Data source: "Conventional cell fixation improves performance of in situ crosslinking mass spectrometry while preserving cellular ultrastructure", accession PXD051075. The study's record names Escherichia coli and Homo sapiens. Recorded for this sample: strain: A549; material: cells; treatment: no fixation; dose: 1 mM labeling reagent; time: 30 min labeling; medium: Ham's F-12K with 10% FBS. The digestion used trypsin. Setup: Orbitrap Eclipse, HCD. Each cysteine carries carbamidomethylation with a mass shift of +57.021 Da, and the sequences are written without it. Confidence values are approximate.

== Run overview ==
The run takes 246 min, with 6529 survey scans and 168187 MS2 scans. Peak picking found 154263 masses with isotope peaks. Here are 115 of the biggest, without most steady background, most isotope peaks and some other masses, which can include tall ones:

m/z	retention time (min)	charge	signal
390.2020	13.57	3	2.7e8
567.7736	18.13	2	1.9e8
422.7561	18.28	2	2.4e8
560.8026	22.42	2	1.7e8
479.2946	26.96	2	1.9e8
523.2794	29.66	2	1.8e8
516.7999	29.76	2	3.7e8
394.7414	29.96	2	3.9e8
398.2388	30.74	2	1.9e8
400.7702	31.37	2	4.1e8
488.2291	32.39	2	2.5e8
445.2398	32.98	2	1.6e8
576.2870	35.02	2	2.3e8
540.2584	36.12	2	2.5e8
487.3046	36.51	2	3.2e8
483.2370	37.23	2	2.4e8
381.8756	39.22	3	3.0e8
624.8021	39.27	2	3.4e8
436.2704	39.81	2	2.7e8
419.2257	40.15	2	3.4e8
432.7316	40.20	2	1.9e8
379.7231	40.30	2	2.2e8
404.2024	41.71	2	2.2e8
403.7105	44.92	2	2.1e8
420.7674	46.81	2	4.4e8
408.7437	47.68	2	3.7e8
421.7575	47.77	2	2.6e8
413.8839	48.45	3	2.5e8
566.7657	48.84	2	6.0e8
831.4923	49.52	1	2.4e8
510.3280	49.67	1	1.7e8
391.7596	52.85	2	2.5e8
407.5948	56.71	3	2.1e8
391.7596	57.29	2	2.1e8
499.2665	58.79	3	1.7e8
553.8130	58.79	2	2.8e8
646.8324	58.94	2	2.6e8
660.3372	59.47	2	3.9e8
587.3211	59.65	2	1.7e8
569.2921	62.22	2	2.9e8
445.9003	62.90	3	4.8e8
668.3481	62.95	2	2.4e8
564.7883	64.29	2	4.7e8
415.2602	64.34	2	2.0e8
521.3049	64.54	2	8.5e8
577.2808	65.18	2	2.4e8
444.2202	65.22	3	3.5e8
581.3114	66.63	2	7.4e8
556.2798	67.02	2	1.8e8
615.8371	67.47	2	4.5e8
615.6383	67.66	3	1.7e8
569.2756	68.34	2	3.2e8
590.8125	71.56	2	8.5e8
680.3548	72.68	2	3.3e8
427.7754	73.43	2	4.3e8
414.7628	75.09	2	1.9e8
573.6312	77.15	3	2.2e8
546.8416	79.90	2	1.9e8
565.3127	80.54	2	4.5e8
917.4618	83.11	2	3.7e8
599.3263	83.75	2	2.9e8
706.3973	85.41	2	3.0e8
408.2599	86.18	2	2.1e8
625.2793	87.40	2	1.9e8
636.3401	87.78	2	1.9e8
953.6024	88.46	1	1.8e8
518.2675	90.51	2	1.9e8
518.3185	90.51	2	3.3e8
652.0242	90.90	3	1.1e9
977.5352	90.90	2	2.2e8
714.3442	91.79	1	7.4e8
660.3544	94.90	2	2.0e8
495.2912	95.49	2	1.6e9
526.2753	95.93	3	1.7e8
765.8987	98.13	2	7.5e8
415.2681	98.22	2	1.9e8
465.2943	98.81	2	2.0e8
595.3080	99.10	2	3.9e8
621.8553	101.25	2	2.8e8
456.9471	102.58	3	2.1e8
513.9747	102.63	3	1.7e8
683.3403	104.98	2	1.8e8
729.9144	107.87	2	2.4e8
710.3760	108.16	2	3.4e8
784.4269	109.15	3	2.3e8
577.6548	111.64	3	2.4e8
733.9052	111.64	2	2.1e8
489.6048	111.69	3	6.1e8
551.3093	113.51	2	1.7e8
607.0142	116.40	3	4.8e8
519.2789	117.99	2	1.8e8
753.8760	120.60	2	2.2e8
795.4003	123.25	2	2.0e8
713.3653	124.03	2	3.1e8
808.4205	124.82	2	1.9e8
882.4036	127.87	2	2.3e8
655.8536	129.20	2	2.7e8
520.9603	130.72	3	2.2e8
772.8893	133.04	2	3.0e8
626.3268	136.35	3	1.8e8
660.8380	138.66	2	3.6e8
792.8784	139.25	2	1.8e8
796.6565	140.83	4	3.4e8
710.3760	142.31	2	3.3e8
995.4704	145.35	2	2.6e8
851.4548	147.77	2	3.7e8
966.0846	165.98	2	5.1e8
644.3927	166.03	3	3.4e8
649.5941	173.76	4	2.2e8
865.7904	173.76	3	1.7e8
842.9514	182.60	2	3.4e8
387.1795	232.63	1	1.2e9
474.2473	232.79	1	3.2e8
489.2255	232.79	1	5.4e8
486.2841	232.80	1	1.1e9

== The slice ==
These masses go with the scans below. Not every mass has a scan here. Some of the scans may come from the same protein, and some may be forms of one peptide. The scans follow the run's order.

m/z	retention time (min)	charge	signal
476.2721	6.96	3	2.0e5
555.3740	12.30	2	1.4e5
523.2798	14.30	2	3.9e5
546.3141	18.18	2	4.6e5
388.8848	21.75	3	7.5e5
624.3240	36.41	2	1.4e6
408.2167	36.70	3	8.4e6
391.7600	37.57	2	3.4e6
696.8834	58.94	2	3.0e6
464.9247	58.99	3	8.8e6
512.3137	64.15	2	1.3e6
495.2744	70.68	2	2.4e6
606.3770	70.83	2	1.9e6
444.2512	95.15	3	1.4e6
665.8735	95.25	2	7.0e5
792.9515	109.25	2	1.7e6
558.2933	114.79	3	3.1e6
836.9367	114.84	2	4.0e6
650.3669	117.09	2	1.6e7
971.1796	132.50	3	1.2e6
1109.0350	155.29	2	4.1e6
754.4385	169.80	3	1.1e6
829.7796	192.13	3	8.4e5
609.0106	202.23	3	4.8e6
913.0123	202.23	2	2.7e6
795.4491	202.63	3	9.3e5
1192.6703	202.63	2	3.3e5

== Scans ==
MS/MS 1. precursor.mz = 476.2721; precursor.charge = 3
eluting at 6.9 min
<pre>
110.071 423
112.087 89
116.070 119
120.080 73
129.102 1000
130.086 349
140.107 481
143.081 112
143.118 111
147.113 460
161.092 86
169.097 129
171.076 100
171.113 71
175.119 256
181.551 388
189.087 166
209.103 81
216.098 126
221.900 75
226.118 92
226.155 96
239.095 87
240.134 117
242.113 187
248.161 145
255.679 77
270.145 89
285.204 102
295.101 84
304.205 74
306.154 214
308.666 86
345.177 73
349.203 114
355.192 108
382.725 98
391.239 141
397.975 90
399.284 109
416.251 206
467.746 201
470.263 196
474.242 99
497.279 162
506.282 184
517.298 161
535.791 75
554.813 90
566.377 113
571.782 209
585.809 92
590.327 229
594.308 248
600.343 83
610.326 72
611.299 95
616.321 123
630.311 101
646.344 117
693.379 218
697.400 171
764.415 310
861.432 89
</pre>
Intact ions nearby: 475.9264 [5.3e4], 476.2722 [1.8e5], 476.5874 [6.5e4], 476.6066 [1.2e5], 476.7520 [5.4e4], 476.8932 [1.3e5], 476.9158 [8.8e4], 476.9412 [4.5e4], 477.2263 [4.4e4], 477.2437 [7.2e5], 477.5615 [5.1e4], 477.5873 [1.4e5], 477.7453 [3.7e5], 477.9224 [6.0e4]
Ion assignments: 129.102 = y1-H2O, 147.113 = y1, 130.086 = y1-NH3, 590.327 = b10^2+, 416.251 = y4, 506.282 = b8^2+, 497.279 = b8-H2O^2+, 517.298 = y5, 248.161 = y2, 391.239 = b6^2+, 116.070 = y2-NH3^2+, 646.344 = y6, 566.377 = b4, 285.204 = b2, 382.725 = b6-NH3^2+, 554.813 = b9^2+, 270.145 = int TPA, 112.087 = imm(R-NH3), 861.432 = y8
Candidate sequences: {"RKPK[Propionyl]SQETPATK": "probable", "RK[Propionyl]PKSQETPATK": "unlikely"}
Source protein: U1 small nuclear ribonucleoprotein A (SNRPA, P09012)

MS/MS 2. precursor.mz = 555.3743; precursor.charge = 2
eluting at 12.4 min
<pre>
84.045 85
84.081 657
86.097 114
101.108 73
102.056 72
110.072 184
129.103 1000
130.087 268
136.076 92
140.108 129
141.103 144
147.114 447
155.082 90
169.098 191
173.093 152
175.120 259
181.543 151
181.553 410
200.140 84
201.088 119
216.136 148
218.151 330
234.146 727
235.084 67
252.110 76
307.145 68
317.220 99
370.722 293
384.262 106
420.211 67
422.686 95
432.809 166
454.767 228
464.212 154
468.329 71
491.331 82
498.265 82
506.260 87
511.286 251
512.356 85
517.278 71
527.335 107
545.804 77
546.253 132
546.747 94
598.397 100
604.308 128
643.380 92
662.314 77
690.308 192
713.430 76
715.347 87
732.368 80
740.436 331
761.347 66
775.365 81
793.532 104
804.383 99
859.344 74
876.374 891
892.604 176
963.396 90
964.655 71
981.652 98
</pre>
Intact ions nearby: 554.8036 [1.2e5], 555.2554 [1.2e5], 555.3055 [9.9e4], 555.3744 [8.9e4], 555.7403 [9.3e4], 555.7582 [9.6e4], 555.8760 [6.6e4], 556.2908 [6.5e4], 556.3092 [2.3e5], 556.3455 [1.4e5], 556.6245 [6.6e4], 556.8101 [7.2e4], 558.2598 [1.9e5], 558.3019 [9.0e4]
Ion assignments: 129.103 = y1-H2O, 84.081 = imm(K-NH3), 147.114 = y1, 218.151 = y2, 130.087 = y1-NH3, 892.604 = b8, 86.097 = imm(L/I), 384.262 = b3, 793.532 = b7, 598.397 = y6, 317.220 = y3, 981.652 = y9, 512.356 = b4, 200.140 = b2, 491.331 = y9^2+, 101.108 = a1
Candidate sequences: {"KAK[Propionyl]KPALVAK": "likely"}
Source protein: Elongation factor 1-delta (EEF1D, P29692) (or a close relative), if the peptide is right

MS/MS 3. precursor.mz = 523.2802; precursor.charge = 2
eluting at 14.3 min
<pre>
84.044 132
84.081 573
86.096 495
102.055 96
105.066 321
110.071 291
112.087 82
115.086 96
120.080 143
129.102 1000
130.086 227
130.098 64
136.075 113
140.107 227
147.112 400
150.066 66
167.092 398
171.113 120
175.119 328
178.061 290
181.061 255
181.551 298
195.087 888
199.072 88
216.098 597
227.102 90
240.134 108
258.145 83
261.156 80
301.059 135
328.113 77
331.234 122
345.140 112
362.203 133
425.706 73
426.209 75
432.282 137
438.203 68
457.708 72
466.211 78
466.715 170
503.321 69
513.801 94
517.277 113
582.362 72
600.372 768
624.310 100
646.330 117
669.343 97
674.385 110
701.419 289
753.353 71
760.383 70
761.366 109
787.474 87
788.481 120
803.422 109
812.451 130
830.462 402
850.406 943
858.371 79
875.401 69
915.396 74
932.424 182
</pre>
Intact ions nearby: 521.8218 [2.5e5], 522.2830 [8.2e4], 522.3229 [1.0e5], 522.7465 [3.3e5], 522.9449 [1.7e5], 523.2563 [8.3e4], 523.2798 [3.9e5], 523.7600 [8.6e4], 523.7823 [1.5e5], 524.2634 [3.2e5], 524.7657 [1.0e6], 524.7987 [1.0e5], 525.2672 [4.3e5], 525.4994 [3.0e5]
Ion assignments: 129.102 = y1-H2O, 600.372 = y5, 216.098 = b2, 84.081 = imm(K-NH3), 830.462 = y7, 147.112 = y1, 701.419 = y6, 130.086 = y1-NH3, 432.282 = y3, 84.044 = imm(E-H2O), 812.451 = y7-H2O, 331.234 = y2, 345.140 = b3, 102.055 = imm(E), 199.072 = b2-NH3, 328.113 = b3-NH3, 582.362 = y5-H2O, 503.321 = y4
Candidate sequences: {"SQETPATK[Propionyl]K": "probable"}
Source protein: U1 small nuclear ribonucleoprotein A (SNRPA, P09012)

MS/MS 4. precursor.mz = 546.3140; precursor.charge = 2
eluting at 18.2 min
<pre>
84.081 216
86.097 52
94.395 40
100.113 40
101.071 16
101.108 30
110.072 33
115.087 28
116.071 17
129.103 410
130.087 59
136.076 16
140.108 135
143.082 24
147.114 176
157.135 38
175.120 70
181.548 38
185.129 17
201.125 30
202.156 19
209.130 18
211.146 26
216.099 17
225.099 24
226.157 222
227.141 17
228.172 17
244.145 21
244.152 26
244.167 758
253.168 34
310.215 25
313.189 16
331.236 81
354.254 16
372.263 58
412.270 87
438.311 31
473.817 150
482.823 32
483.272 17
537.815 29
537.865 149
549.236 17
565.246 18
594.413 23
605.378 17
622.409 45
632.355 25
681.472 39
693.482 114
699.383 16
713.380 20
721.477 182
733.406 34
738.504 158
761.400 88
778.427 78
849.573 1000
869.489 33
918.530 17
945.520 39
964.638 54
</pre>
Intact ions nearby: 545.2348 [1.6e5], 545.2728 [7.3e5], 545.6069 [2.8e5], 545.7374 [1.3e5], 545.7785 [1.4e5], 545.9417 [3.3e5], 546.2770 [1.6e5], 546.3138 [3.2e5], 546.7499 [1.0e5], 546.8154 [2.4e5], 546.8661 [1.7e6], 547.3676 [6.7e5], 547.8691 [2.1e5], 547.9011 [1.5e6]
Ion assignments: 129.103 = y1-H2O, 84.081 = imm(K-NH3), 147.114 = y1, 761.400 = b6, 331.236 = y2, 130.087 = y1-NH3, 86.097 = imm(L/I), 945.520 = b7, 733.406 = a6, 253.168 = b2-NH3, 101.108 = imm(K), 632.355 = b5, 101.071 = imm(Q), 136.076 = imm(Y)
Candidate sequences: {"LRQYAEK[Propionyl]K": "possible"}
Source protein: Elongation factor 1-delta (EEF1D, P29692), if the peptide is right

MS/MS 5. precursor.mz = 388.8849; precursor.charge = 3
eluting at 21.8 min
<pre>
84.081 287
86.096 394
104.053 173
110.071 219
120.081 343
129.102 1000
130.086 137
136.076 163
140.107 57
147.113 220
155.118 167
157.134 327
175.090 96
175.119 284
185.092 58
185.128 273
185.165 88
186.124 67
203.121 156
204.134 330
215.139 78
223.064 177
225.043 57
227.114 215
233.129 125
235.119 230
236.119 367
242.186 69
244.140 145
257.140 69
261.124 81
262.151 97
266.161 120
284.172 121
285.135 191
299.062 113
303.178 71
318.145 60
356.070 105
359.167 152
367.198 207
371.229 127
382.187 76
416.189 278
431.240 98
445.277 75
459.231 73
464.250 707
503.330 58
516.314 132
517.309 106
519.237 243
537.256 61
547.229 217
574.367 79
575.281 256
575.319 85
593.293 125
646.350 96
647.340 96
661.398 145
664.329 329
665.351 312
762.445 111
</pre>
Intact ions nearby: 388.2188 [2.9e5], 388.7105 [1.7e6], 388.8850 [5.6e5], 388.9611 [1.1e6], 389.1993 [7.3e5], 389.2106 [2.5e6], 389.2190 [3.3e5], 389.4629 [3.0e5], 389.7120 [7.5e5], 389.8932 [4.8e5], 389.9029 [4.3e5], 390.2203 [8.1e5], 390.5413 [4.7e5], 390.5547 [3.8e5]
Ion assignments: 86.096 = imm(L/I), 84.081 = imm(K-NH3), 175.119 = y1, 104.053 = imm(M), 203.121 = a2, 661.398 = y6, 762.445 = y7, 574.367 = y5, 503.330 = y4
Candidate sequences: {"VMATTSASLKR": "probable"}
Source protein: CAP-Gly domain-containing linker protein 1 (CLIP1, P30622)
Another precursor seems to contribute: LAEPYGK (2+, m/z 389.21): 147.113 = y1, 185.128 = b2, 204.134 = y2, 367.198 = y3, 464.250 = y4, 593.293 = y5, 664.329 = y6

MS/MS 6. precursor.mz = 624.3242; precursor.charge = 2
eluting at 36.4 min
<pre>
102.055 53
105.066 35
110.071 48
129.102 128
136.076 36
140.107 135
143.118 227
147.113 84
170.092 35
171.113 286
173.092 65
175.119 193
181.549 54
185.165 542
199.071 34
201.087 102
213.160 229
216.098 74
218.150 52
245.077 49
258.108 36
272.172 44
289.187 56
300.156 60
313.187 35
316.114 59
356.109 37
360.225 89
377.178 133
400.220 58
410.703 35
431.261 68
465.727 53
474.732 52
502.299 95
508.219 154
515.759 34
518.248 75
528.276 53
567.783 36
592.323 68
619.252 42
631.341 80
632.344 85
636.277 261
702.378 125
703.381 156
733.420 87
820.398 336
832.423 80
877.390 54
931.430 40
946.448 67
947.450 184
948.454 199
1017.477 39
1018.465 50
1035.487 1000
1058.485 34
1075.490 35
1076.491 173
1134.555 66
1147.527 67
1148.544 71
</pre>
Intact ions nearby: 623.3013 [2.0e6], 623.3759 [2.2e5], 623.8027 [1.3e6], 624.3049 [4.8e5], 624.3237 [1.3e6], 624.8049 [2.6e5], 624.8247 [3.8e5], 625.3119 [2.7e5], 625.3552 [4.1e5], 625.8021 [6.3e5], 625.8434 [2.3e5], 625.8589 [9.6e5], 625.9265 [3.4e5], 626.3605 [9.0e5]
Ion assignments: 1035.487 = y8, 185.165 = a2, 820.398 = y6, 636.277 = y5, 213.160 = b2, 948.454 = y7, 175.119 = y1, 508.219 = y4, 377.178 = y3, 518.248 = y8^2+, 216.098 = int SQ, 1134.555 = y9, 400.220 = int SQK[Propionyl], 465.727 = y7-H2O^2+, 528.276 = int SQK[Propionyl]Q, 474.732 = y7^2+, 1018.465 = y8-NH3, 619.252 = y5-NH3, 931.430 = y7-NH3, 1017.477 = y8-H2O, 567.783 = y9^2+, 313.187 = int QK[Propionyl], 410.703 = y6^2+
Candidate sequences: {"IVSQK[Propionyl]QMSDR": "probable"}
Source protein: Ras-related protein Rab-11A (RAB11A, P62491)

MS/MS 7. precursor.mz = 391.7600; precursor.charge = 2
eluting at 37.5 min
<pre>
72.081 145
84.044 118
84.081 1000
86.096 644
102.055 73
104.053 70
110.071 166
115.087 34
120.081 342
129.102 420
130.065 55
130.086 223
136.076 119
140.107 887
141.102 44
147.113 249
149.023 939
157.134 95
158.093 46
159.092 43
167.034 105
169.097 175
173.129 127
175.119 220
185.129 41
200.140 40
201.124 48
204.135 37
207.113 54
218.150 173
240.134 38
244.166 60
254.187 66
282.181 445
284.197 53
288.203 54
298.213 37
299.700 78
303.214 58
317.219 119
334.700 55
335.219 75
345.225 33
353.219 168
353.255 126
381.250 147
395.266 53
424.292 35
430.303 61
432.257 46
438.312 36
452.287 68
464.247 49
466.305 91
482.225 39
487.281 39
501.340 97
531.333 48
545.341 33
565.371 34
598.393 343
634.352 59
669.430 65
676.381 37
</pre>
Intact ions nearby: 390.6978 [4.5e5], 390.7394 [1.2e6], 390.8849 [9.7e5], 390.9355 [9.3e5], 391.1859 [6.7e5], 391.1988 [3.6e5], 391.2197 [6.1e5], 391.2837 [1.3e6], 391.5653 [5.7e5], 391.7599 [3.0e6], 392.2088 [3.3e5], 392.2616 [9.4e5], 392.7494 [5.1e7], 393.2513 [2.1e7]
Ion assignments: 84.081 = imm(K-NH3), 86.096 = imm(L/I), 282.181 = b2, 129.102 = y1-H2O, 598.393 = y6, 147.113 = y1, 130.086 = y1-NH3, 218.150 = y2, 353.219 = b3, 381.250 = int PALV, 72.081 = imm(V), 317.219 = y3, 501.340 = y5, 157.134 = a1, 466.305 = b4, 299.700 = y6^2+, 452.287 = int PALVA, 254.187 = a2, 430.303 = y4, 284.197 = int ALV, 201.124 = y2-NH3, 200.140 = y2-H2O, 565.371 = b5
Candidate sequences: {"K[Propionyl]PALVAK": "probable"}
Source protein: Elongation factor 1-delta (EEF1D, P29692) (or a close relative)

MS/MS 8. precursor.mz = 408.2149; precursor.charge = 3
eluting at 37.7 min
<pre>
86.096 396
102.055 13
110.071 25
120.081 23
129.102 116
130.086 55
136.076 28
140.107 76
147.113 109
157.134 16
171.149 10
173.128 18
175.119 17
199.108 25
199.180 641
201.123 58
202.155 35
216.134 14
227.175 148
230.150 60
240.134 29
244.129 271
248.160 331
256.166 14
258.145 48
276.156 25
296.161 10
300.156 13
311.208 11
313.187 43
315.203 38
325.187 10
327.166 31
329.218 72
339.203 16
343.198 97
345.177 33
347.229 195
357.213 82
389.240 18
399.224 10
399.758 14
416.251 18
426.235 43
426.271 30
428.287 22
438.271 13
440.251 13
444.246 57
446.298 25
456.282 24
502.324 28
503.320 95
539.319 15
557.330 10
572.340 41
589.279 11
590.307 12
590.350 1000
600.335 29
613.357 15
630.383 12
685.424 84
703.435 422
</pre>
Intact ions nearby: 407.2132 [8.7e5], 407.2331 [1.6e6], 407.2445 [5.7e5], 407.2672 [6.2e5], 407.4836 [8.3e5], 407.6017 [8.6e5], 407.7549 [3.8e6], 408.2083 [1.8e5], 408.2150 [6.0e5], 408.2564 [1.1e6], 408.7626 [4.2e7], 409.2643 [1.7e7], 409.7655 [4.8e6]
Ion assignments: none made
Candidate sequences: none found
Some peaks fit a peptide that may have been co-isolated: ILSGVVTK (2+, m/z 408.76): 147.113 = y1, 227.175 = b2, 248.160 = y2, 347.229 = y3, 446.298 = y4, 503.320 = y5, 590.350 = y6, 703.435 = y7

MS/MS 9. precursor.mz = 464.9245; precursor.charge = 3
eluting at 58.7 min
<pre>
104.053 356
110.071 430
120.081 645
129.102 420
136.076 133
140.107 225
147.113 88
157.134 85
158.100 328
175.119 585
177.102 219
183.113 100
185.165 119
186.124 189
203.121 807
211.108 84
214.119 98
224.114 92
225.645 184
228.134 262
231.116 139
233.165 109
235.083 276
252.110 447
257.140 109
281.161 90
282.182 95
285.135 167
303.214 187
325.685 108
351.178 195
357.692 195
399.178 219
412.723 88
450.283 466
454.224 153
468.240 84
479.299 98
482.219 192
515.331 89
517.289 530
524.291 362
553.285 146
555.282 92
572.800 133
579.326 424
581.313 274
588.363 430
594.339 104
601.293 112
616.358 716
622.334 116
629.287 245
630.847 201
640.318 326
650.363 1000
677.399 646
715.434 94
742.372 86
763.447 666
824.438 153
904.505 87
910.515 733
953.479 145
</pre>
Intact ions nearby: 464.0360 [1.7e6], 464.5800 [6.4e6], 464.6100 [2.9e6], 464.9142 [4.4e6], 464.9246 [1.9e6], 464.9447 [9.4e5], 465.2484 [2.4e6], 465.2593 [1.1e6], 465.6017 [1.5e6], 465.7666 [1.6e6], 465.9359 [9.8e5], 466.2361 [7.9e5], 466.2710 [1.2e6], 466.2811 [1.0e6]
Ion assignments: 175.119 = y1, 110.071 = imm(H), 640.318 = y6, 228.134 = b2, 824.438 = y7, 553.285 = y5, 953.479 = y8, 412.723 = y7^2+, 468.240 = y8-H2O^2+, 211.108 = b2-NH3
Candidate sequences: {"LNVLEK[Propionyl]SSPGHR": "possible"}
Source protein: Elongation factor 1-delta (EEF1D, P29692), if the peptide is right

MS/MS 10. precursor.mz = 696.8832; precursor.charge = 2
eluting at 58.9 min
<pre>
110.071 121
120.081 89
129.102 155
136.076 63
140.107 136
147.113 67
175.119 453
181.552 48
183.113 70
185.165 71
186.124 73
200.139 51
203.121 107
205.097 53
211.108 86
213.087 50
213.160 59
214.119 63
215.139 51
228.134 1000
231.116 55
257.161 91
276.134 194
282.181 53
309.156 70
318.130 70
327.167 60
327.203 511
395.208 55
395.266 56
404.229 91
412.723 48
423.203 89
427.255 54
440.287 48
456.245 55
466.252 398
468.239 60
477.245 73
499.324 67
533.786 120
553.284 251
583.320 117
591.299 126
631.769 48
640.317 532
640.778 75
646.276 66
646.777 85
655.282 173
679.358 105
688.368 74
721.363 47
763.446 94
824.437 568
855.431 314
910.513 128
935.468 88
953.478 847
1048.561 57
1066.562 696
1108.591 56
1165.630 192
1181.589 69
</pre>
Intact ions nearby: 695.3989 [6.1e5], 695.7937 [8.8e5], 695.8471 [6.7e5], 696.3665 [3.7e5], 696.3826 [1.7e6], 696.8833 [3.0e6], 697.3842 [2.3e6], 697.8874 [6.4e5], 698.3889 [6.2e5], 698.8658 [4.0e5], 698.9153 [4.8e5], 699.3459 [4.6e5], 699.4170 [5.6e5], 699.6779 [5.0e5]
Ion assignments: 228.134 = b2, 953.478 = y8, 1066.562 = y9, 824.437 = y7, 640.317 = y6, 327.203 = b3, 175.119 = y1, 466.252 = y4, 553.284 = y5, 1165.630 = y10, 110.071 = imm(H), 533.786 = y9^2+, 583.320 = y10^2+, 935.468 = y8-H2O, 211.108 = b2-NH3, 688.368 = precursor-NH3^2+, 186.124 = int NV-CO, 477.245 = y8^2+, 185.165 = int VL-CO, 214.119 = int NV, 468.239 = y8-H2O^2+, 213.160 = int VL, 1048.561 = y9-H2O, 456.245 = int NVLE, 427.255 = int LEK[Propionyl], 200.139 = a2, 440.287 = b4, 412.723 = y7^2+
Candidate sequences: {"LNVLEK[Propionyl]SSPGHR": "probable"}
Source protein: Elongation factor 1-delta (EEF1D, P29692)

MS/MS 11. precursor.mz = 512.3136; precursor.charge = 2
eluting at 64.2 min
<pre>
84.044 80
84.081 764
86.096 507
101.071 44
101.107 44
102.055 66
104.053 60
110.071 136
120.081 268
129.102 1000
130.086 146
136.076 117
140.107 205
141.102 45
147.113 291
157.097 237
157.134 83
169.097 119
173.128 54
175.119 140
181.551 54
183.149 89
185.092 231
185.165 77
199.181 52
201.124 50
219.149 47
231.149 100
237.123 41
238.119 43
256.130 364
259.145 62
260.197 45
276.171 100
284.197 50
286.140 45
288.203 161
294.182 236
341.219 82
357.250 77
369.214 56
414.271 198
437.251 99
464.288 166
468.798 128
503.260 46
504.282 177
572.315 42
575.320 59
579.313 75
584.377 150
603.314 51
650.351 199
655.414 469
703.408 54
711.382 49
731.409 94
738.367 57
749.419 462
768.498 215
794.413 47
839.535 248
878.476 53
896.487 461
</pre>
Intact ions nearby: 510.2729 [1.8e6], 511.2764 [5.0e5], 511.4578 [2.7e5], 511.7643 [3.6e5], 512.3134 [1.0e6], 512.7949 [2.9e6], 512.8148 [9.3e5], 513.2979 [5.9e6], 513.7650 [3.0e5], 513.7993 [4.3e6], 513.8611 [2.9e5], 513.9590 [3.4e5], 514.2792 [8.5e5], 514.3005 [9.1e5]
Ion assignments: 129.102 = y1-H2O, 84.081 = imm(K-NH3), 86.096 = imm(L/I), 655.414 = y7, 256.130 = b3, 147.113 = y1, 839.535 = y9, 157.097 = a2, 185.092 = b2, 768.498 = y8, 414.271 = y4, 584.377 = y6, 130.086 = y1-NH3, 468.798 = y10^2+, 341.219 = a4, 357.250 = y3, 369.214 = b4, 260.197 = y2, 101.107 = imm(K), 238.119 = b3-H2O
Candidate sequences: {"SPAIAAVGPIK": "confident"}
Source protein: Mitochondrial-processing peptidase subunit beta (PMPCB, O75439)
Another precursor seems to contribute: KFVADGIFK (2+, m/z 512.80): 276.171 = b2, 294.182 = y2, 464.288 = y4, 579.313 = y5, 650.351 = y6, 731.409 = b7, 749.419 = y7, 878.476 = b8, 896.487 = y8

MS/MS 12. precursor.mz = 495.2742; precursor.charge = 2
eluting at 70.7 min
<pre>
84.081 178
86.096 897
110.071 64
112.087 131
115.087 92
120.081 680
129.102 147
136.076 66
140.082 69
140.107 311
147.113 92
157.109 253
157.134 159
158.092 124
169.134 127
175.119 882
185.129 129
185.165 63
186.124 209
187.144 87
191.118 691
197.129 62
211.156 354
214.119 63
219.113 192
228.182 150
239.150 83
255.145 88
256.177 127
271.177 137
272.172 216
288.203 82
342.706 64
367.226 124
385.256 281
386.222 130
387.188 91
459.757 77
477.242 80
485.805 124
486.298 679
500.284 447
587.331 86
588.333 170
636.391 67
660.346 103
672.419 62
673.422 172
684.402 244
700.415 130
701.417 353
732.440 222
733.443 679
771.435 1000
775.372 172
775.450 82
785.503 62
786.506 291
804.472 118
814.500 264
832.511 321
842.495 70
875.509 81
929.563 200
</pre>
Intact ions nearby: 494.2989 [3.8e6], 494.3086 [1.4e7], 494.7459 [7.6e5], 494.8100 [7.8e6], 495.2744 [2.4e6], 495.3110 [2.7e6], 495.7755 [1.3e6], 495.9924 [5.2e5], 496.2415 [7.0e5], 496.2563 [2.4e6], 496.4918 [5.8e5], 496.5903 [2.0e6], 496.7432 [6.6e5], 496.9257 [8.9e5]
Ion assignments: 771.435 = y6, 86.096 = imm(L/I), 175.119 = y1, 191.118 = a2, 120.081 = imm(F), 500.284 = y4, 385.256 = y3, 157.109 = y1-H2O, 684.402 = y5, 272.172 = y2, 219.113 = b2, 112.087 = imm(R-NH3), 386.222 = y6^2+, 158.092 = y1-NH3, 387.188 = int SK[Propionyl]D, 255.145 = y2-NH3, 459.757 = y7^2+, 342.706 = y5^2+
Candidate sequences: {"AFSK[Propionyl]DLPR": "probable"}
Source protein: Mitochondrial-processing peptidase subunit beta (PMPCB, O75439)

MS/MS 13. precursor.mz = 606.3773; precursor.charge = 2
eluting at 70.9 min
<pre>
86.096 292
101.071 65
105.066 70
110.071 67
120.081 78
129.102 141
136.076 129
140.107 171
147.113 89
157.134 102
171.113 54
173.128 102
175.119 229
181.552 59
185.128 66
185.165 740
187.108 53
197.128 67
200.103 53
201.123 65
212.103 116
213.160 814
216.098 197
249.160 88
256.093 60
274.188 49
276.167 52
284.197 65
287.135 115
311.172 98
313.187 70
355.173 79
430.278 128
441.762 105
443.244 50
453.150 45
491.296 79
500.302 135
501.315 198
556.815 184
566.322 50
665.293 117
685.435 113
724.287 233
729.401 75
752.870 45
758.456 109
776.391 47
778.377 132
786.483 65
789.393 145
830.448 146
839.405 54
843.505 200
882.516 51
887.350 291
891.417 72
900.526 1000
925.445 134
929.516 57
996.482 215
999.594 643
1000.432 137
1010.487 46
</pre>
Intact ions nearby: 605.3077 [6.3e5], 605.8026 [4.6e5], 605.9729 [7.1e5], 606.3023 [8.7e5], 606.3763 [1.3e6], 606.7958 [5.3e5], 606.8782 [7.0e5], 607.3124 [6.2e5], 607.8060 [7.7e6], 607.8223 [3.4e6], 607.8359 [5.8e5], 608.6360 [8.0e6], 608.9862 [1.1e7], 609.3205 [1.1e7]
Ion assignments: 900.526 = y9, 213.160 = b2, 185.165 = a2, 999.594 = y10, 86.096 = imm(L/I), 175.119 = y1, 843.505 = y8, 501.315 = y5, 216.098 = int GGT, 500.302 = y10^2+, 430.278 = y4, 685.435 = y6, 441.762 = y9-H2O^2+, 491.296 = y10-H2O^2+, 313.187 = int K[Propionyl]AG, 786.483 = y7, 882.516 = y9-H2O, 274.188 = y2
Candidate sequences: {"VLVGGTK[Propionyl]AGVVR": "probable"}
Source protein: CAP-Gly domain-containing linker protein 1 (CLIP1, P30622)

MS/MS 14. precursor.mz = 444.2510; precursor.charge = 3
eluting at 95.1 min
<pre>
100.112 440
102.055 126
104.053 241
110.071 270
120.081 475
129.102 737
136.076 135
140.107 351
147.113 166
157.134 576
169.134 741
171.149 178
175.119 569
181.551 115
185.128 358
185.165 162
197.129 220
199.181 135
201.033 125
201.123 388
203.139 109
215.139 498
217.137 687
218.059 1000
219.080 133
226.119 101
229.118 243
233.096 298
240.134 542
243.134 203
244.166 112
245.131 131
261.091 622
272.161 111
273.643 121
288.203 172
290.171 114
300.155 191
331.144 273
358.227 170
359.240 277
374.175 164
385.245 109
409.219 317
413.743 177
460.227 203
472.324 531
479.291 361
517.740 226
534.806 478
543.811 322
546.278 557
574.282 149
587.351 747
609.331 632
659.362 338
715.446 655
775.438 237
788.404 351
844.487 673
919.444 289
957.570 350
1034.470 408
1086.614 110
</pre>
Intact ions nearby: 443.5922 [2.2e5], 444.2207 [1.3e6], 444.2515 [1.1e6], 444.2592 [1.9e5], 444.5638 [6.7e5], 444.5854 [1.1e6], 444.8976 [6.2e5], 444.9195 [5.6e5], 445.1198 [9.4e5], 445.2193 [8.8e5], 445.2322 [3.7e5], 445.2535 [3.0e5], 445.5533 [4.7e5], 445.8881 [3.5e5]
Ion assignments: 587.351 = y5, 217.137 = a2, 844.487 = y7, 715.446 = y6, 609.331 = y10^2+, 175.119 = y1, 472.324 = y4, 534.806 = y9-H2O^2+, 479.291 = y8^2+, 957.570 = y8, 543.811 = y9^2+, 359.240 = y3, 104.053 = imm(M), 300.155 = int DLA, 413.743 = y7-H2O^2+, 288.203 = y2, 358.227 = y6^2+, 374.175 = b3, 245.131 = b2, 102.055 = imm(E), 1086.614 = y9
Candidate sequences: {"IMELEKDLALR": "confident"}
Source protein: CAP-Gly domain-containing linker protein 1 (CLIP1, P30622)
Another precursor seems to contribute: LALDMEIHAYR (3+, m/z 444.56): 185.128 = b2, 409.219 = y3, 546.278 = y4, 659.362 = y5, 788.404 = y6, 919.444 = y7, 1034.470 = y8

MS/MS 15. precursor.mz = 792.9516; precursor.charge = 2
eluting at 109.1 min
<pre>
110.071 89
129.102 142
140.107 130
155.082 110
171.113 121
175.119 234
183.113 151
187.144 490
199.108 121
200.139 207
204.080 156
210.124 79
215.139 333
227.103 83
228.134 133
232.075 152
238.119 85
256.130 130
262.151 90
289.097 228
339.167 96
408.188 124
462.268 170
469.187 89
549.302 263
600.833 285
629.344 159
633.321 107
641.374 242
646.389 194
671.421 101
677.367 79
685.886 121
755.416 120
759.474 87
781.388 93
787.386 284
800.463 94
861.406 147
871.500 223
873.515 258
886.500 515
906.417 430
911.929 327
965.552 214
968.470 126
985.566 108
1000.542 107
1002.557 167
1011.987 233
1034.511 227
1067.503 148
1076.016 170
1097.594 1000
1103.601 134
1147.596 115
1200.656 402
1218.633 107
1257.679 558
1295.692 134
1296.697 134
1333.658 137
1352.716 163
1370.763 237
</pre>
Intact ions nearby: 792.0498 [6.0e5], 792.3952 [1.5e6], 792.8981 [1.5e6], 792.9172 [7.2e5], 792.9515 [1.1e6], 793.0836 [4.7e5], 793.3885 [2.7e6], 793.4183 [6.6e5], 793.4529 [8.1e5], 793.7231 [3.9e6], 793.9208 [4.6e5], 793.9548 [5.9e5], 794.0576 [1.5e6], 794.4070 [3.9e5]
Ion assignments: 1257.679 = y11, 187.144 = a2, 1200.656 = y10, 215.139 = b2, 600.833 = y10^2+, 873.515 = y7, 1370.763 = y12, 175.119 = y1, 646.389 = y5, 462.268 = y4, 1002.557 = y8, 629.344 = y11^2+, 1103.601 = y9, 256.130 = int GPT, 685.886 = y12^2+, 262.151 = y2, 759.474 = y6, 238.119 = int GPT-H2O, 677.367 = y12-NH3^2+
Candidate sequences: {"TILGPTENIK[Propionyl]SISR": "probable"}
Source protein: Mitochondrial-processing peptidase subunit beta (PMPCB, O75439)

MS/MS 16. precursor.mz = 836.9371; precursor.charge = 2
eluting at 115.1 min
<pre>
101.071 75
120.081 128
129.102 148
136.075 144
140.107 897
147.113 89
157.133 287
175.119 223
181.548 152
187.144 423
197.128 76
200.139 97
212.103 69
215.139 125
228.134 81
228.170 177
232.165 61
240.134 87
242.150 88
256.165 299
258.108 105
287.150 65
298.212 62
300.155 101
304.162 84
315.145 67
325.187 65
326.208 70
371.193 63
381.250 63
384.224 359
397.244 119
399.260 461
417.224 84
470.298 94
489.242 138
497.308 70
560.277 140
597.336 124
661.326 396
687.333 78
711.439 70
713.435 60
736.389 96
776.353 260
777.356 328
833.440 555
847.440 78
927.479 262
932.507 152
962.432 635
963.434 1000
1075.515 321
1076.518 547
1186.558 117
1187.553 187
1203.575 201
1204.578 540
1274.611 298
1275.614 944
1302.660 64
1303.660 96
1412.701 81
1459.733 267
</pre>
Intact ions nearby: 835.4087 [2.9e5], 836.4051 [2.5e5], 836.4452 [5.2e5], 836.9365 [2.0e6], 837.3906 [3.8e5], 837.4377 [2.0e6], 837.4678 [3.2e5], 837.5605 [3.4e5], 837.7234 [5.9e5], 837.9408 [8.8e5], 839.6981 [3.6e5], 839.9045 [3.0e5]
Ion assignments: 962.432 = y8, 399.260 = b3, 187.144 = a2, 661.326 = y6, 384.224 = int K[Propionyl]AQ, 1075.515 = y9, 1274.611 = y11, 776.353 = y7, 175.119 = y1, 1203.575 = y10, 560.277 = y5, 489.242 = y4, 215.139 = b2, 1186.558 = y10-NH3, 470.298 = b4, 304.162 = y2, 197.128 = b2-H2O, 101.071 = imm(Q), 497.308 = int IK[Propionyl]AQ, 711.439 = b6, 381.250 = b3-H2O
Candidate sequences: {"TIK[Propionyl]AQIWDTAGQER": "probable"}
Source protein: Ras-related protein Rab-11A (RAB11A, P62491) (or a close relative)

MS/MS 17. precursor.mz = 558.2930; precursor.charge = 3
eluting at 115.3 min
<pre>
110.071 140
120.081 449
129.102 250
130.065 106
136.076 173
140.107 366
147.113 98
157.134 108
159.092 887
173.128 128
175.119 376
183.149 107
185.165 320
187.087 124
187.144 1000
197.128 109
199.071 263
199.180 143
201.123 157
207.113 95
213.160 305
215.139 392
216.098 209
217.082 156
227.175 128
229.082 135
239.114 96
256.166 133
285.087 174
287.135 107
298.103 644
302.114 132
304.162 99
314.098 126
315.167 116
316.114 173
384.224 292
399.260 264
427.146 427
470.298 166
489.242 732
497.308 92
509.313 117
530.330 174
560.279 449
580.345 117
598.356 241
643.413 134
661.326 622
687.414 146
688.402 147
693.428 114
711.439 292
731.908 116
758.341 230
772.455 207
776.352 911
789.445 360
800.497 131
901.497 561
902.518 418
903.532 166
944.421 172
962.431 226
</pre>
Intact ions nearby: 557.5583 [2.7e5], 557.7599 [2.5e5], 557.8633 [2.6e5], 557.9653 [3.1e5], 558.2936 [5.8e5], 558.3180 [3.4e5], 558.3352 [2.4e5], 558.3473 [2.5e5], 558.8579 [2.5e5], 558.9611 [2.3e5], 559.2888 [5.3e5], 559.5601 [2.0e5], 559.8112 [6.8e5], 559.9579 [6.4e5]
The same neutral mass as scan 16, in a different charge state and at about the same time. The peaks in common include that scan's b6, y1, y2, y4, y5, y6, y7 and y8.
Ion assignments: 187.144 = a2, 776.352 = y7, 159.092 = imm(W), 489.242 = y4, 661.326 = y6, 560.279 = y5, 215.139 = b2, 175.119 = y1, 711.439 = b6, 384.224 = int K[Propionyl]AQ, 399.260 = b3, 199.071 = int DT-H2O, 598.356 = b5, 758.341 = y7-H2O, 962.431 = y8, 944.421 = y8-H2O, 470.298 = b4, 217.082 = int DT, 256.166 = int K[Propionyl]A, 302.114 = int WD, 580.345 = b5-H2O, 693.428 = b6-H2O, 197.128 = b2-H2O, 287.135 = y2-NH3, 304.162 = y2, 497.308 = int IK[Propionyl]AQ
Candidate sequences: {"TIK[Propionyl]AQIWDTAGQER": "probable"}
Source protein: Ras-related protein Rab-11A (RAB11A, P62491) (or a close relative)

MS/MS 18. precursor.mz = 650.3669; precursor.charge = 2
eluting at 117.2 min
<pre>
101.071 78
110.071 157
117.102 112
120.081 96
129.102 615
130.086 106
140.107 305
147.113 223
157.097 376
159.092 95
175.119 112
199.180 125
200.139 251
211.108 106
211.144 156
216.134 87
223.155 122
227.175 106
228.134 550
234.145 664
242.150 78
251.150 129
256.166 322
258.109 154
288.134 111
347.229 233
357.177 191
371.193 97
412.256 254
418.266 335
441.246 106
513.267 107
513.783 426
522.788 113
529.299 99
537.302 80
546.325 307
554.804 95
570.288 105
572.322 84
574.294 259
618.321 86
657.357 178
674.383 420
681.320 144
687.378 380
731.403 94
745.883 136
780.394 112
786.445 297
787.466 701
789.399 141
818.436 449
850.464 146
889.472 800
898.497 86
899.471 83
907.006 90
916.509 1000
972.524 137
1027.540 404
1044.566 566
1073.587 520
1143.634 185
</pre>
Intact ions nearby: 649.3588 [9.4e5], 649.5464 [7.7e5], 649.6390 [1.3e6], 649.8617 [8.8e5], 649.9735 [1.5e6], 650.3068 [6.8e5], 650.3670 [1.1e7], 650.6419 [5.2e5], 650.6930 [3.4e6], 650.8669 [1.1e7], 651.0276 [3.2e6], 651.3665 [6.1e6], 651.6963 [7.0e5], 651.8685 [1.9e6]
Ion assignments: 916.509 = y8, 787.466 = y7, 234.145 = y2, 129.102 = a2, 1044.566 = y9, 228.134 = int VQ, 513.783 = y9-H2O^2+, 674.383 = y6, 1027.540 = y9-NH3, 157.097 = b2, 418.266 = y4, 256.166 = b3, 546.325 = y5, 200.139 = int VQ-CO, 347.229 = y3, 147.113 = y1, 357.177 = int VQE, 1143.634 = y10, 657.357 = y6-NH3, 258.109 = int QE, 522.788 = y9^2+, 513.267 = b5, 130.086 = y1-NH3, 441.246 = int LQQA, 529.299 = y5-NH3, 371.193 = int QEL, 216.134 = y2-H2O, 898.497 = y8-H2O, 572.322 = y10^2+, 101.071 = imm(Q), 242.150 = int LQ
Candidate sequences: {"GVVQELQQAISK": "confident"}
Source protein: Elongation factor 1-delta (EEF1D, P29692)
Another precursor seems to contribute: LLTWVIGTGSPR (2+, m/z 650.38): 175.119 = y1, 227.175 = b2, 574.294 = y6, 687.378 = y7, 786.445 = y8, 972.524 = y9

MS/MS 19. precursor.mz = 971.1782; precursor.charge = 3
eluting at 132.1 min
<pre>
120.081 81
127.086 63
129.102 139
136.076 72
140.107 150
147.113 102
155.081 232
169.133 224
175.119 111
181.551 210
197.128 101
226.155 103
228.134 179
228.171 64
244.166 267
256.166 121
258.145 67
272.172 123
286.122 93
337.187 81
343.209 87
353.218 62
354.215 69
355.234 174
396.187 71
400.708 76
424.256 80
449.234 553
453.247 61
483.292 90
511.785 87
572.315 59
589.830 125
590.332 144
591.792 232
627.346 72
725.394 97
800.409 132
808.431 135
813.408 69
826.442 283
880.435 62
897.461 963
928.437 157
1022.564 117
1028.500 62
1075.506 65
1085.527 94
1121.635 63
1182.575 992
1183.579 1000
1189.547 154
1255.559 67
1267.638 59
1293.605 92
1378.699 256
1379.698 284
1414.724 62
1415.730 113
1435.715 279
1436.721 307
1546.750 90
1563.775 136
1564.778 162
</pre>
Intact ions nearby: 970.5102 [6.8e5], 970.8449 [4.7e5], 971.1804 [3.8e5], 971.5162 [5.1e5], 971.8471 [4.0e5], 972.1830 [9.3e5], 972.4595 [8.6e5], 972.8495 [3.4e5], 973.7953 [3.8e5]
Ion assignments: 1183.579 = y11 isotope, 1182.575 = y11, 897.461 = y8, 449.234 = y8^2+, 1436.721 = y14 isotope, 1379.698 = y13 isotope, 826.442 = b9, 1435.715 = y14, 1378.699 = y13, 591.792 = y11^2+, 155.081 = int GP, 169.133 = int PV-CO, 228.134 = int VQ, 355.234 = b3, 1564.778 = y15 isotope, 590.332 = b13^2+ isotope, 1563.775 = y15, 808.431 = b9-H2O, 800.409 = y7, 589.830 = b13^2+, 272.172 = y2, 256.166 = b2, 1022.564 = b11, 175.119 = y1, 197.128 = int PV, 725.394 = b8, 1085.527 = y10, 286.122 = int PGM, 483.292 = b4, 1546.750 = y15-NH3, 343.209 = y3, 511.785 = b11^2+, 424.256 = int PVVGA, 400.708 = y7^2+, 228.171 = a2, 1121.635 = b12, 127.086 = int GP-CO, 880.435 = y8-NH3, 353.218 = int PVVG, 1028.500 = y9, 453.247 = b10-H2O^2+, 572.315 = y5
Candidate sequences: {"K[Propionyl]AVQGGGATPVVGAVQGPVPGMPPMTQAPR": "possible", "[Propionyl]-KAVQGGGATPVVGAVQGPVPGMPPMTQAPR": "unlikely"}
Source protein: U1 small nuclear ribonucleoprotein A (SNRPA, P09012)

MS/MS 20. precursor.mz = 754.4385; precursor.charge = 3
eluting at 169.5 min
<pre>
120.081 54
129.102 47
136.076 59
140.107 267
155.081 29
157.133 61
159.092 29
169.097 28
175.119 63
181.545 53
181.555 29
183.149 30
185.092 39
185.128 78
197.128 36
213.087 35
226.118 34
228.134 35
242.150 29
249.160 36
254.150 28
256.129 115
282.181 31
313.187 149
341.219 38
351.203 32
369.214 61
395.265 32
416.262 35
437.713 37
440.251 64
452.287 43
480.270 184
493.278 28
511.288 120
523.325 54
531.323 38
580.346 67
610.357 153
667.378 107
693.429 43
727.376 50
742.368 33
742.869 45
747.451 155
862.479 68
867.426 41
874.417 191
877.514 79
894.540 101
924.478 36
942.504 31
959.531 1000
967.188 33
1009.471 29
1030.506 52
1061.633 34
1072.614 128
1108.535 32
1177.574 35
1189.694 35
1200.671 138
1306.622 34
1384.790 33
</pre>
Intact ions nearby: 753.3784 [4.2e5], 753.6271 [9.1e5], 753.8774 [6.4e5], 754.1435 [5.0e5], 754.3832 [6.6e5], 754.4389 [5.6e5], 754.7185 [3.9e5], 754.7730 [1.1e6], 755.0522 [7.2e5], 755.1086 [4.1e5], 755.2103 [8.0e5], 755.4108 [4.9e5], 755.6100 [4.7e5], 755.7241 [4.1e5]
Relative to scan 11, the neutral mass is about 1237.68 Da heavier. The peaks in common include that scan's b2, b3 and b4. Moved by the same mass: scan 11's y1 to 1384.790 (y10 here).
Ion assignments: 959.531 = y7, 480.270 = y7^2+, 747.451 = y5, 610.357 = b7, 313.187 = int K[Propionyl]Q, 1200.671 = y9, 1072.614 = y8, 511.288 = b6, 256.129 = b3, 667.378 = b8, 877.514 = b10, 185.128 = int AI, 862.479 = y6, 440.251 = b5, 175.119 = y1, 157.133 = int AI-CO, 369.214 = b4, 523.325 = int PIK[Propionyl]Q, 120.081 = imm(F), 452.287 = int GPIK[Propionyl], 185.092 = b2, 341.219 = a4, 531.323 = b11^2+, 1189.694 = b12, 228.134 = a3, 416.262 = y3, 213.087 = int PD, 1061.633 = b11, 1384.790 = y10, 351.203 = b4-H2O, 395.265 = int PIK[Propionyl], 282.181 = int PAI, 942.504 = y7-NH3, 242.150 = int QL, 155.081 = int GP, 254.150 = int VGP, 169.097 = int PA, 493.278 = b6-H2O
Candidate sequences: {"SPAIAAVGPIK[Propionyl]QLPDFK[Propionyl]QIR": "probable"}
Source protein: Mitochondrial-processing peptidase subunit beta (PMPCB, O75439)

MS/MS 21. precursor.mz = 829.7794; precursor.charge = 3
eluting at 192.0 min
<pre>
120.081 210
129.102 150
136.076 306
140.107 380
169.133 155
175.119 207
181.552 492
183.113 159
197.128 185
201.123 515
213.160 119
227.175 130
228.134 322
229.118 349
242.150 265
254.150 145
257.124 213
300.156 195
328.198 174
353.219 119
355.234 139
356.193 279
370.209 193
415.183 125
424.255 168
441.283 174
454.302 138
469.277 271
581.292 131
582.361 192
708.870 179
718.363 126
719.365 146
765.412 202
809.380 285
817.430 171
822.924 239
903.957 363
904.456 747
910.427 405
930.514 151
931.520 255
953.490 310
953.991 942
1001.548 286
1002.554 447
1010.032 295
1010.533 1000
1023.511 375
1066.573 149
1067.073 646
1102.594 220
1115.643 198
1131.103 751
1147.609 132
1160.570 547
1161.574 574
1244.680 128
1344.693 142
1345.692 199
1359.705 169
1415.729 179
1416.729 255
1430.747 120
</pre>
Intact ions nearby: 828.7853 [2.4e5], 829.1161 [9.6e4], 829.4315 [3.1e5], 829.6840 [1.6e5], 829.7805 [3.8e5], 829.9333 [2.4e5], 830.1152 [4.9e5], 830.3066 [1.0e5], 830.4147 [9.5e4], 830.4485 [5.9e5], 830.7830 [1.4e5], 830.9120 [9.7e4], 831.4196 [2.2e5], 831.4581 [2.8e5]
Ion assignments: 904.456 = y14^2+ isotope, 1161.574 = y9 isotope, 1160.570 = y9, 910.427 = y7, 1023.511 = y8, 903.957 = y14^2+, 228.134 = b3, 953.490 = y15^2+, 136.076 = imm(Y), 1010.032 = y16^2+, 809.380 = y6, 356.193 = b5, 469.277 = b6, 242.150 = int GAL, 1416.729 = y11 isotope, 175.119 = y1, 1345.692 = y10 isotope, 300.156 = int DIA, 582.361 = b7, 1415.729 = y11, 328.198 = a5, 441.283 = a6, 1066.573 = y17^2+, 1344.693 = y10, 355.234 = int GALL
Candidate sequences: {"GAVGALLVYDIAK[Propionyl]HLTYENVER": "probable"}
Source protein: Ras-related protein Rab-11A (RAB11A, P62491) (or a close relative)

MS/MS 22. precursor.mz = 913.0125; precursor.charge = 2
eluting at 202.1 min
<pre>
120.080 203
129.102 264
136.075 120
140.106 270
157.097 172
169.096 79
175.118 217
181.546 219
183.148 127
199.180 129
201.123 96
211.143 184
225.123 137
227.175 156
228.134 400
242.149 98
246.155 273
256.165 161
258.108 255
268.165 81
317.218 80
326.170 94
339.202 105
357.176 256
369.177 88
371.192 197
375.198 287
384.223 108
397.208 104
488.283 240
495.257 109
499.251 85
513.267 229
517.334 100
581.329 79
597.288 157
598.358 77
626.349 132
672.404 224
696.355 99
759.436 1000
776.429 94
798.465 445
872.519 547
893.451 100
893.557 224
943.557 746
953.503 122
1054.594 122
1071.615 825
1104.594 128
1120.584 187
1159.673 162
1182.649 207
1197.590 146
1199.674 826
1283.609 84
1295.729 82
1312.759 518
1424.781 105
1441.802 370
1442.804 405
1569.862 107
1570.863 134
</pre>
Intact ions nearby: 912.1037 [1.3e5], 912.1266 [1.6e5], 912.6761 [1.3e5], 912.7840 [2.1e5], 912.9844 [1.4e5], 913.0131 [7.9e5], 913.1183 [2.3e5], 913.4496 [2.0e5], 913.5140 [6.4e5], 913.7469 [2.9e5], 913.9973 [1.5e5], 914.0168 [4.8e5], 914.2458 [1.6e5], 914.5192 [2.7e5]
Relative to scan 18, the neutral mass is about 525.29 Da heavier. Recurring here: scan 18's b2, b3 and b5. Shifted by that mass: scan 18's y1 to 672.404 (y5 here), y2 to 759.436 (y6 here), y3 to 872.519 (y7 here), y4 to 943.557 (y8 here), y5 to 1071.615 (y9 here).
Ion assignments: 759.436 = y6, 1199.674 = y10, 1071.615 = y9, 943.557 = y8, 872.519 = y7, 1312.759 = y11, 1442.804 = y12 isotope, 228.134 = int VQ, 1441.802 = y12, 375.198 = y3, 246.155 = y2, 129.102 = a2, 357.176 = int VQE, 258.108 = int QE, 488.283 = y4, 513.267 = b5, 672.404 = y5, 175.118 = y1, 1182.649 = y10-NH3, 371.192 = int QEL, 157.097 = b2, 256.165 = b3, 1570.863 = y13 isotope, 626.349 = b6, 1054.594 = y9-NH3, 953.503 = b9, 495.257 = b5-H2O, 384.223 = b4, 1569.862 = y13, 1424.781 = y12-NH3, 242.149 = int LQ, 201.123 = int IS, 776.429 = y13-H2O^2+, 499.251 = int QELQ, 1295.729 = y11-NH3, 598.358 = a6
Candidate sequences: {"GVVQELQQAISK[Propionyl]LEAR": "probable"}
Source protein: Elongation factor 1-delta (EEF1D, P29692)

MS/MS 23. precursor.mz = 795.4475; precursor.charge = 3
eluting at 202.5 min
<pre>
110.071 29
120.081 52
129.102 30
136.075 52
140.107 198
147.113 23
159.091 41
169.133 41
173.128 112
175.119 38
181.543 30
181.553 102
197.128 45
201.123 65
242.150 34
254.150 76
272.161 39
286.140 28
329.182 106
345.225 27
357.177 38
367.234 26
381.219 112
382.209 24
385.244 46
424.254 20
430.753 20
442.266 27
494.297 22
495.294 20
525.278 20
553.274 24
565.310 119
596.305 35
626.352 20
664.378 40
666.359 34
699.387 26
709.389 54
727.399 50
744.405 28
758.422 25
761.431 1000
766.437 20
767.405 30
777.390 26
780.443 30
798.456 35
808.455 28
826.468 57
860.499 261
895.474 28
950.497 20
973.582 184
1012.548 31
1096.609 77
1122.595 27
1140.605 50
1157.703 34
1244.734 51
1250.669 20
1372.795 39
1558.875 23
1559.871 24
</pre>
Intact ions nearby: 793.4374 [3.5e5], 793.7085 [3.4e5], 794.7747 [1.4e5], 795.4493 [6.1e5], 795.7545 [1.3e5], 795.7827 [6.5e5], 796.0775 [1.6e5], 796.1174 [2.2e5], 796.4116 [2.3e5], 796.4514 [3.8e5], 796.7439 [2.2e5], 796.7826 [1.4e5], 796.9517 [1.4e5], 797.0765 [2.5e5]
Ion assignments: 761.431 = y7, 860.499 = y8, 973.582 = y9, 565.310 = y5, 173.128 = a2, 381.219 = y7^2+, 329.182 = b3, 1096.609 = b21-H2O^2+, 254.150 = int PVG, 201.123 = b2, 826.468 = b8, 709.389 = b7-H2O, 136.075 = imm(Y), 1244.734 = y11, 727.399 = b7, 1140.605 = b11, 385.244 = int SK[Propionyl]L, 197.128 = int VP, 169.133 = int VP-CO, 159.091 = imm(W), 664.378 = y6, 1372.795 = y13, 272.161 = int SK[Propionyl], 357.177 = int QLD, 175.119 = y1, 596.305 = b6-H2O, 1157.703 = y10, 242.150 = int IQ, 1012.548 = b9, 286.140 = int LDG, 744.405 = y7-NH3, 808.455 = b8-H2O, 345.225 = y3, 442.266 = b4, 1122.595 = b11-H2O, 367.234 = int SK[Propionyl]L-H2O, 1559.871 = y14 isotope, 1558.875 = y14, 430.753 = y8^2+, 766.437 = y21^3+, 424.254 = b4-H2O
Candidate sequences: {"SIQLDGLVWGASK[Propionyl]LVPVGYGIR": "probable"}
Source protein: Elongation factor 1-delta (EEF1D, P29692)

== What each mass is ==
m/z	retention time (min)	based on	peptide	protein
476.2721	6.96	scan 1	RKPK[Propionyl]SQETPATK (site uncertain)	SNRPA
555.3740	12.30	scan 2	KAK[Propionyl]KPALVAK (uncertain)	EEF1D (or a close relative), if the peptide is right
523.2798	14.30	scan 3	SQETPATK[Propionyl]K	SNRPA
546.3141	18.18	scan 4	LRQYAEK[Propionyl]K (only a guess)	EEF1D, if the peptide is right
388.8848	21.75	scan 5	VMATTSASLKR	CLIP1
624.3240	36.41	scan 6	IVSQK[Propionyl]QMSDR	RAB11A
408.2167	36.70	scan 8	no label	-
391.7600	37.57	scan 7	K[Propionyl]PALVAK	EEF1D (or a close relative)
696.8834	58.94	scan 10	LNVLEK[Propionyl]SSPGHR	EEF1D
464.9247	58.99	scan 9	LNVLEK[Propionyl]SSPGHR (only a guess)	EEF1D, if the peptide is right
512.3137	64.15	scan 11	SPAIAAVGPIK	PMPCB
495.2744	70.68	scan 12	AFSK[Propionyl]DLPR	PMPCB
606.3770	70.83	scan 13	VLVGGTK[Propionyl]AGVVR	CLIP1
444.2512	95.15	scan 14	IMELEKDLALR	CLIP1
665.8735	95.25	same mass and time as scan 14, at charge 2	IMELEKDLALR	CLIP1
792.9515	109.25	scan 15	TILGPTENIK[Propionyl]SISR	PMPCB
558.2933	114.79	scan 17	TIK[Propionyl]AQIWDTAGQER	RAB11A (or a close relative)
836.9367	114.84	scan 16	TIK[Propionyl]AQIWDTAGQER	RAB11A (or a close relative)
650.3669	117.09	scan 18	GVVQELQQAISK	EEF1D
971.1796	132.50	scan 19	K[Propionyl]AVQGGGATPVVGAVQGPVPGMPPMTQAPR (site uncertain)	SNRPA
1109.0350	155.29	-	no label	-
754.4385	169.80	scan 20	SPAIAAVGPIK[Propionyl]QLPDFK[Propionyl]QIR	PMPCB
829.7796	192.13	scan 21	GAVGALLVYDIAK[Propionyl]HLTYENVER	RAB11A (or a close relative)
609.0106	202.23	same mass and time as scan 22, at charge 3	GVVQELQQAISK[Propionyl]LEAR	EEF1D
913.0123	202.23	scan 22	GVVQELQQAISK[Propionyl]LEAR	EEF1D
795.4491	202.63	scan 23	SIQLDGLVWGASK[Propionyl]LVPVGYGIR	EEF1D
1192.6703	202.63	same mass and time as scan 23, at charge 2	SIQLDGLVWGASK[Propionyl]LVPVGYGIR	EEF1D

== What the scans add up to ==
- Scans 1, 3 and 19: 3 peptides of U1 small nuclear ribonucleoprotein A (SNRPA, P09012). These scans cover residues 111-152 of its 282 residues.
- Scans 5, 13 and 14: 3 peptides of CAP-Gly domain-containing linker protein 1 (CLIP1, P30622). These scans cover residues 218-229, 299-309 and 512-522 of its 1438 residues.
- Scans 6, 16, 17 and 21: 3 peptides of Ras-related protein Rab-11A (RAB11A, P62491). These scans cover residues 59-72, 83-104 and 175-184 of its 216 residues. 2 of the peptides could also come from a close relative.
- Scans 7, 10, 18, 22 and 23: 5 peptides of Elongation factor 1-delta (EEF1D, P29692). These scans cover residues 96-123, 189-195 and 220-241 of its 281 residues. 1 of the peptides could also come from a close relative. Scans 2, 4 and 9 may belong here too.
- Scans 11, 12, 15 and 20: 4 peptides of Mitochondrial-processing peptidase subunit beta (PMPCB, O75439). These scans cover residues 145-152, 210-223 and 462-481 of its 489 residues.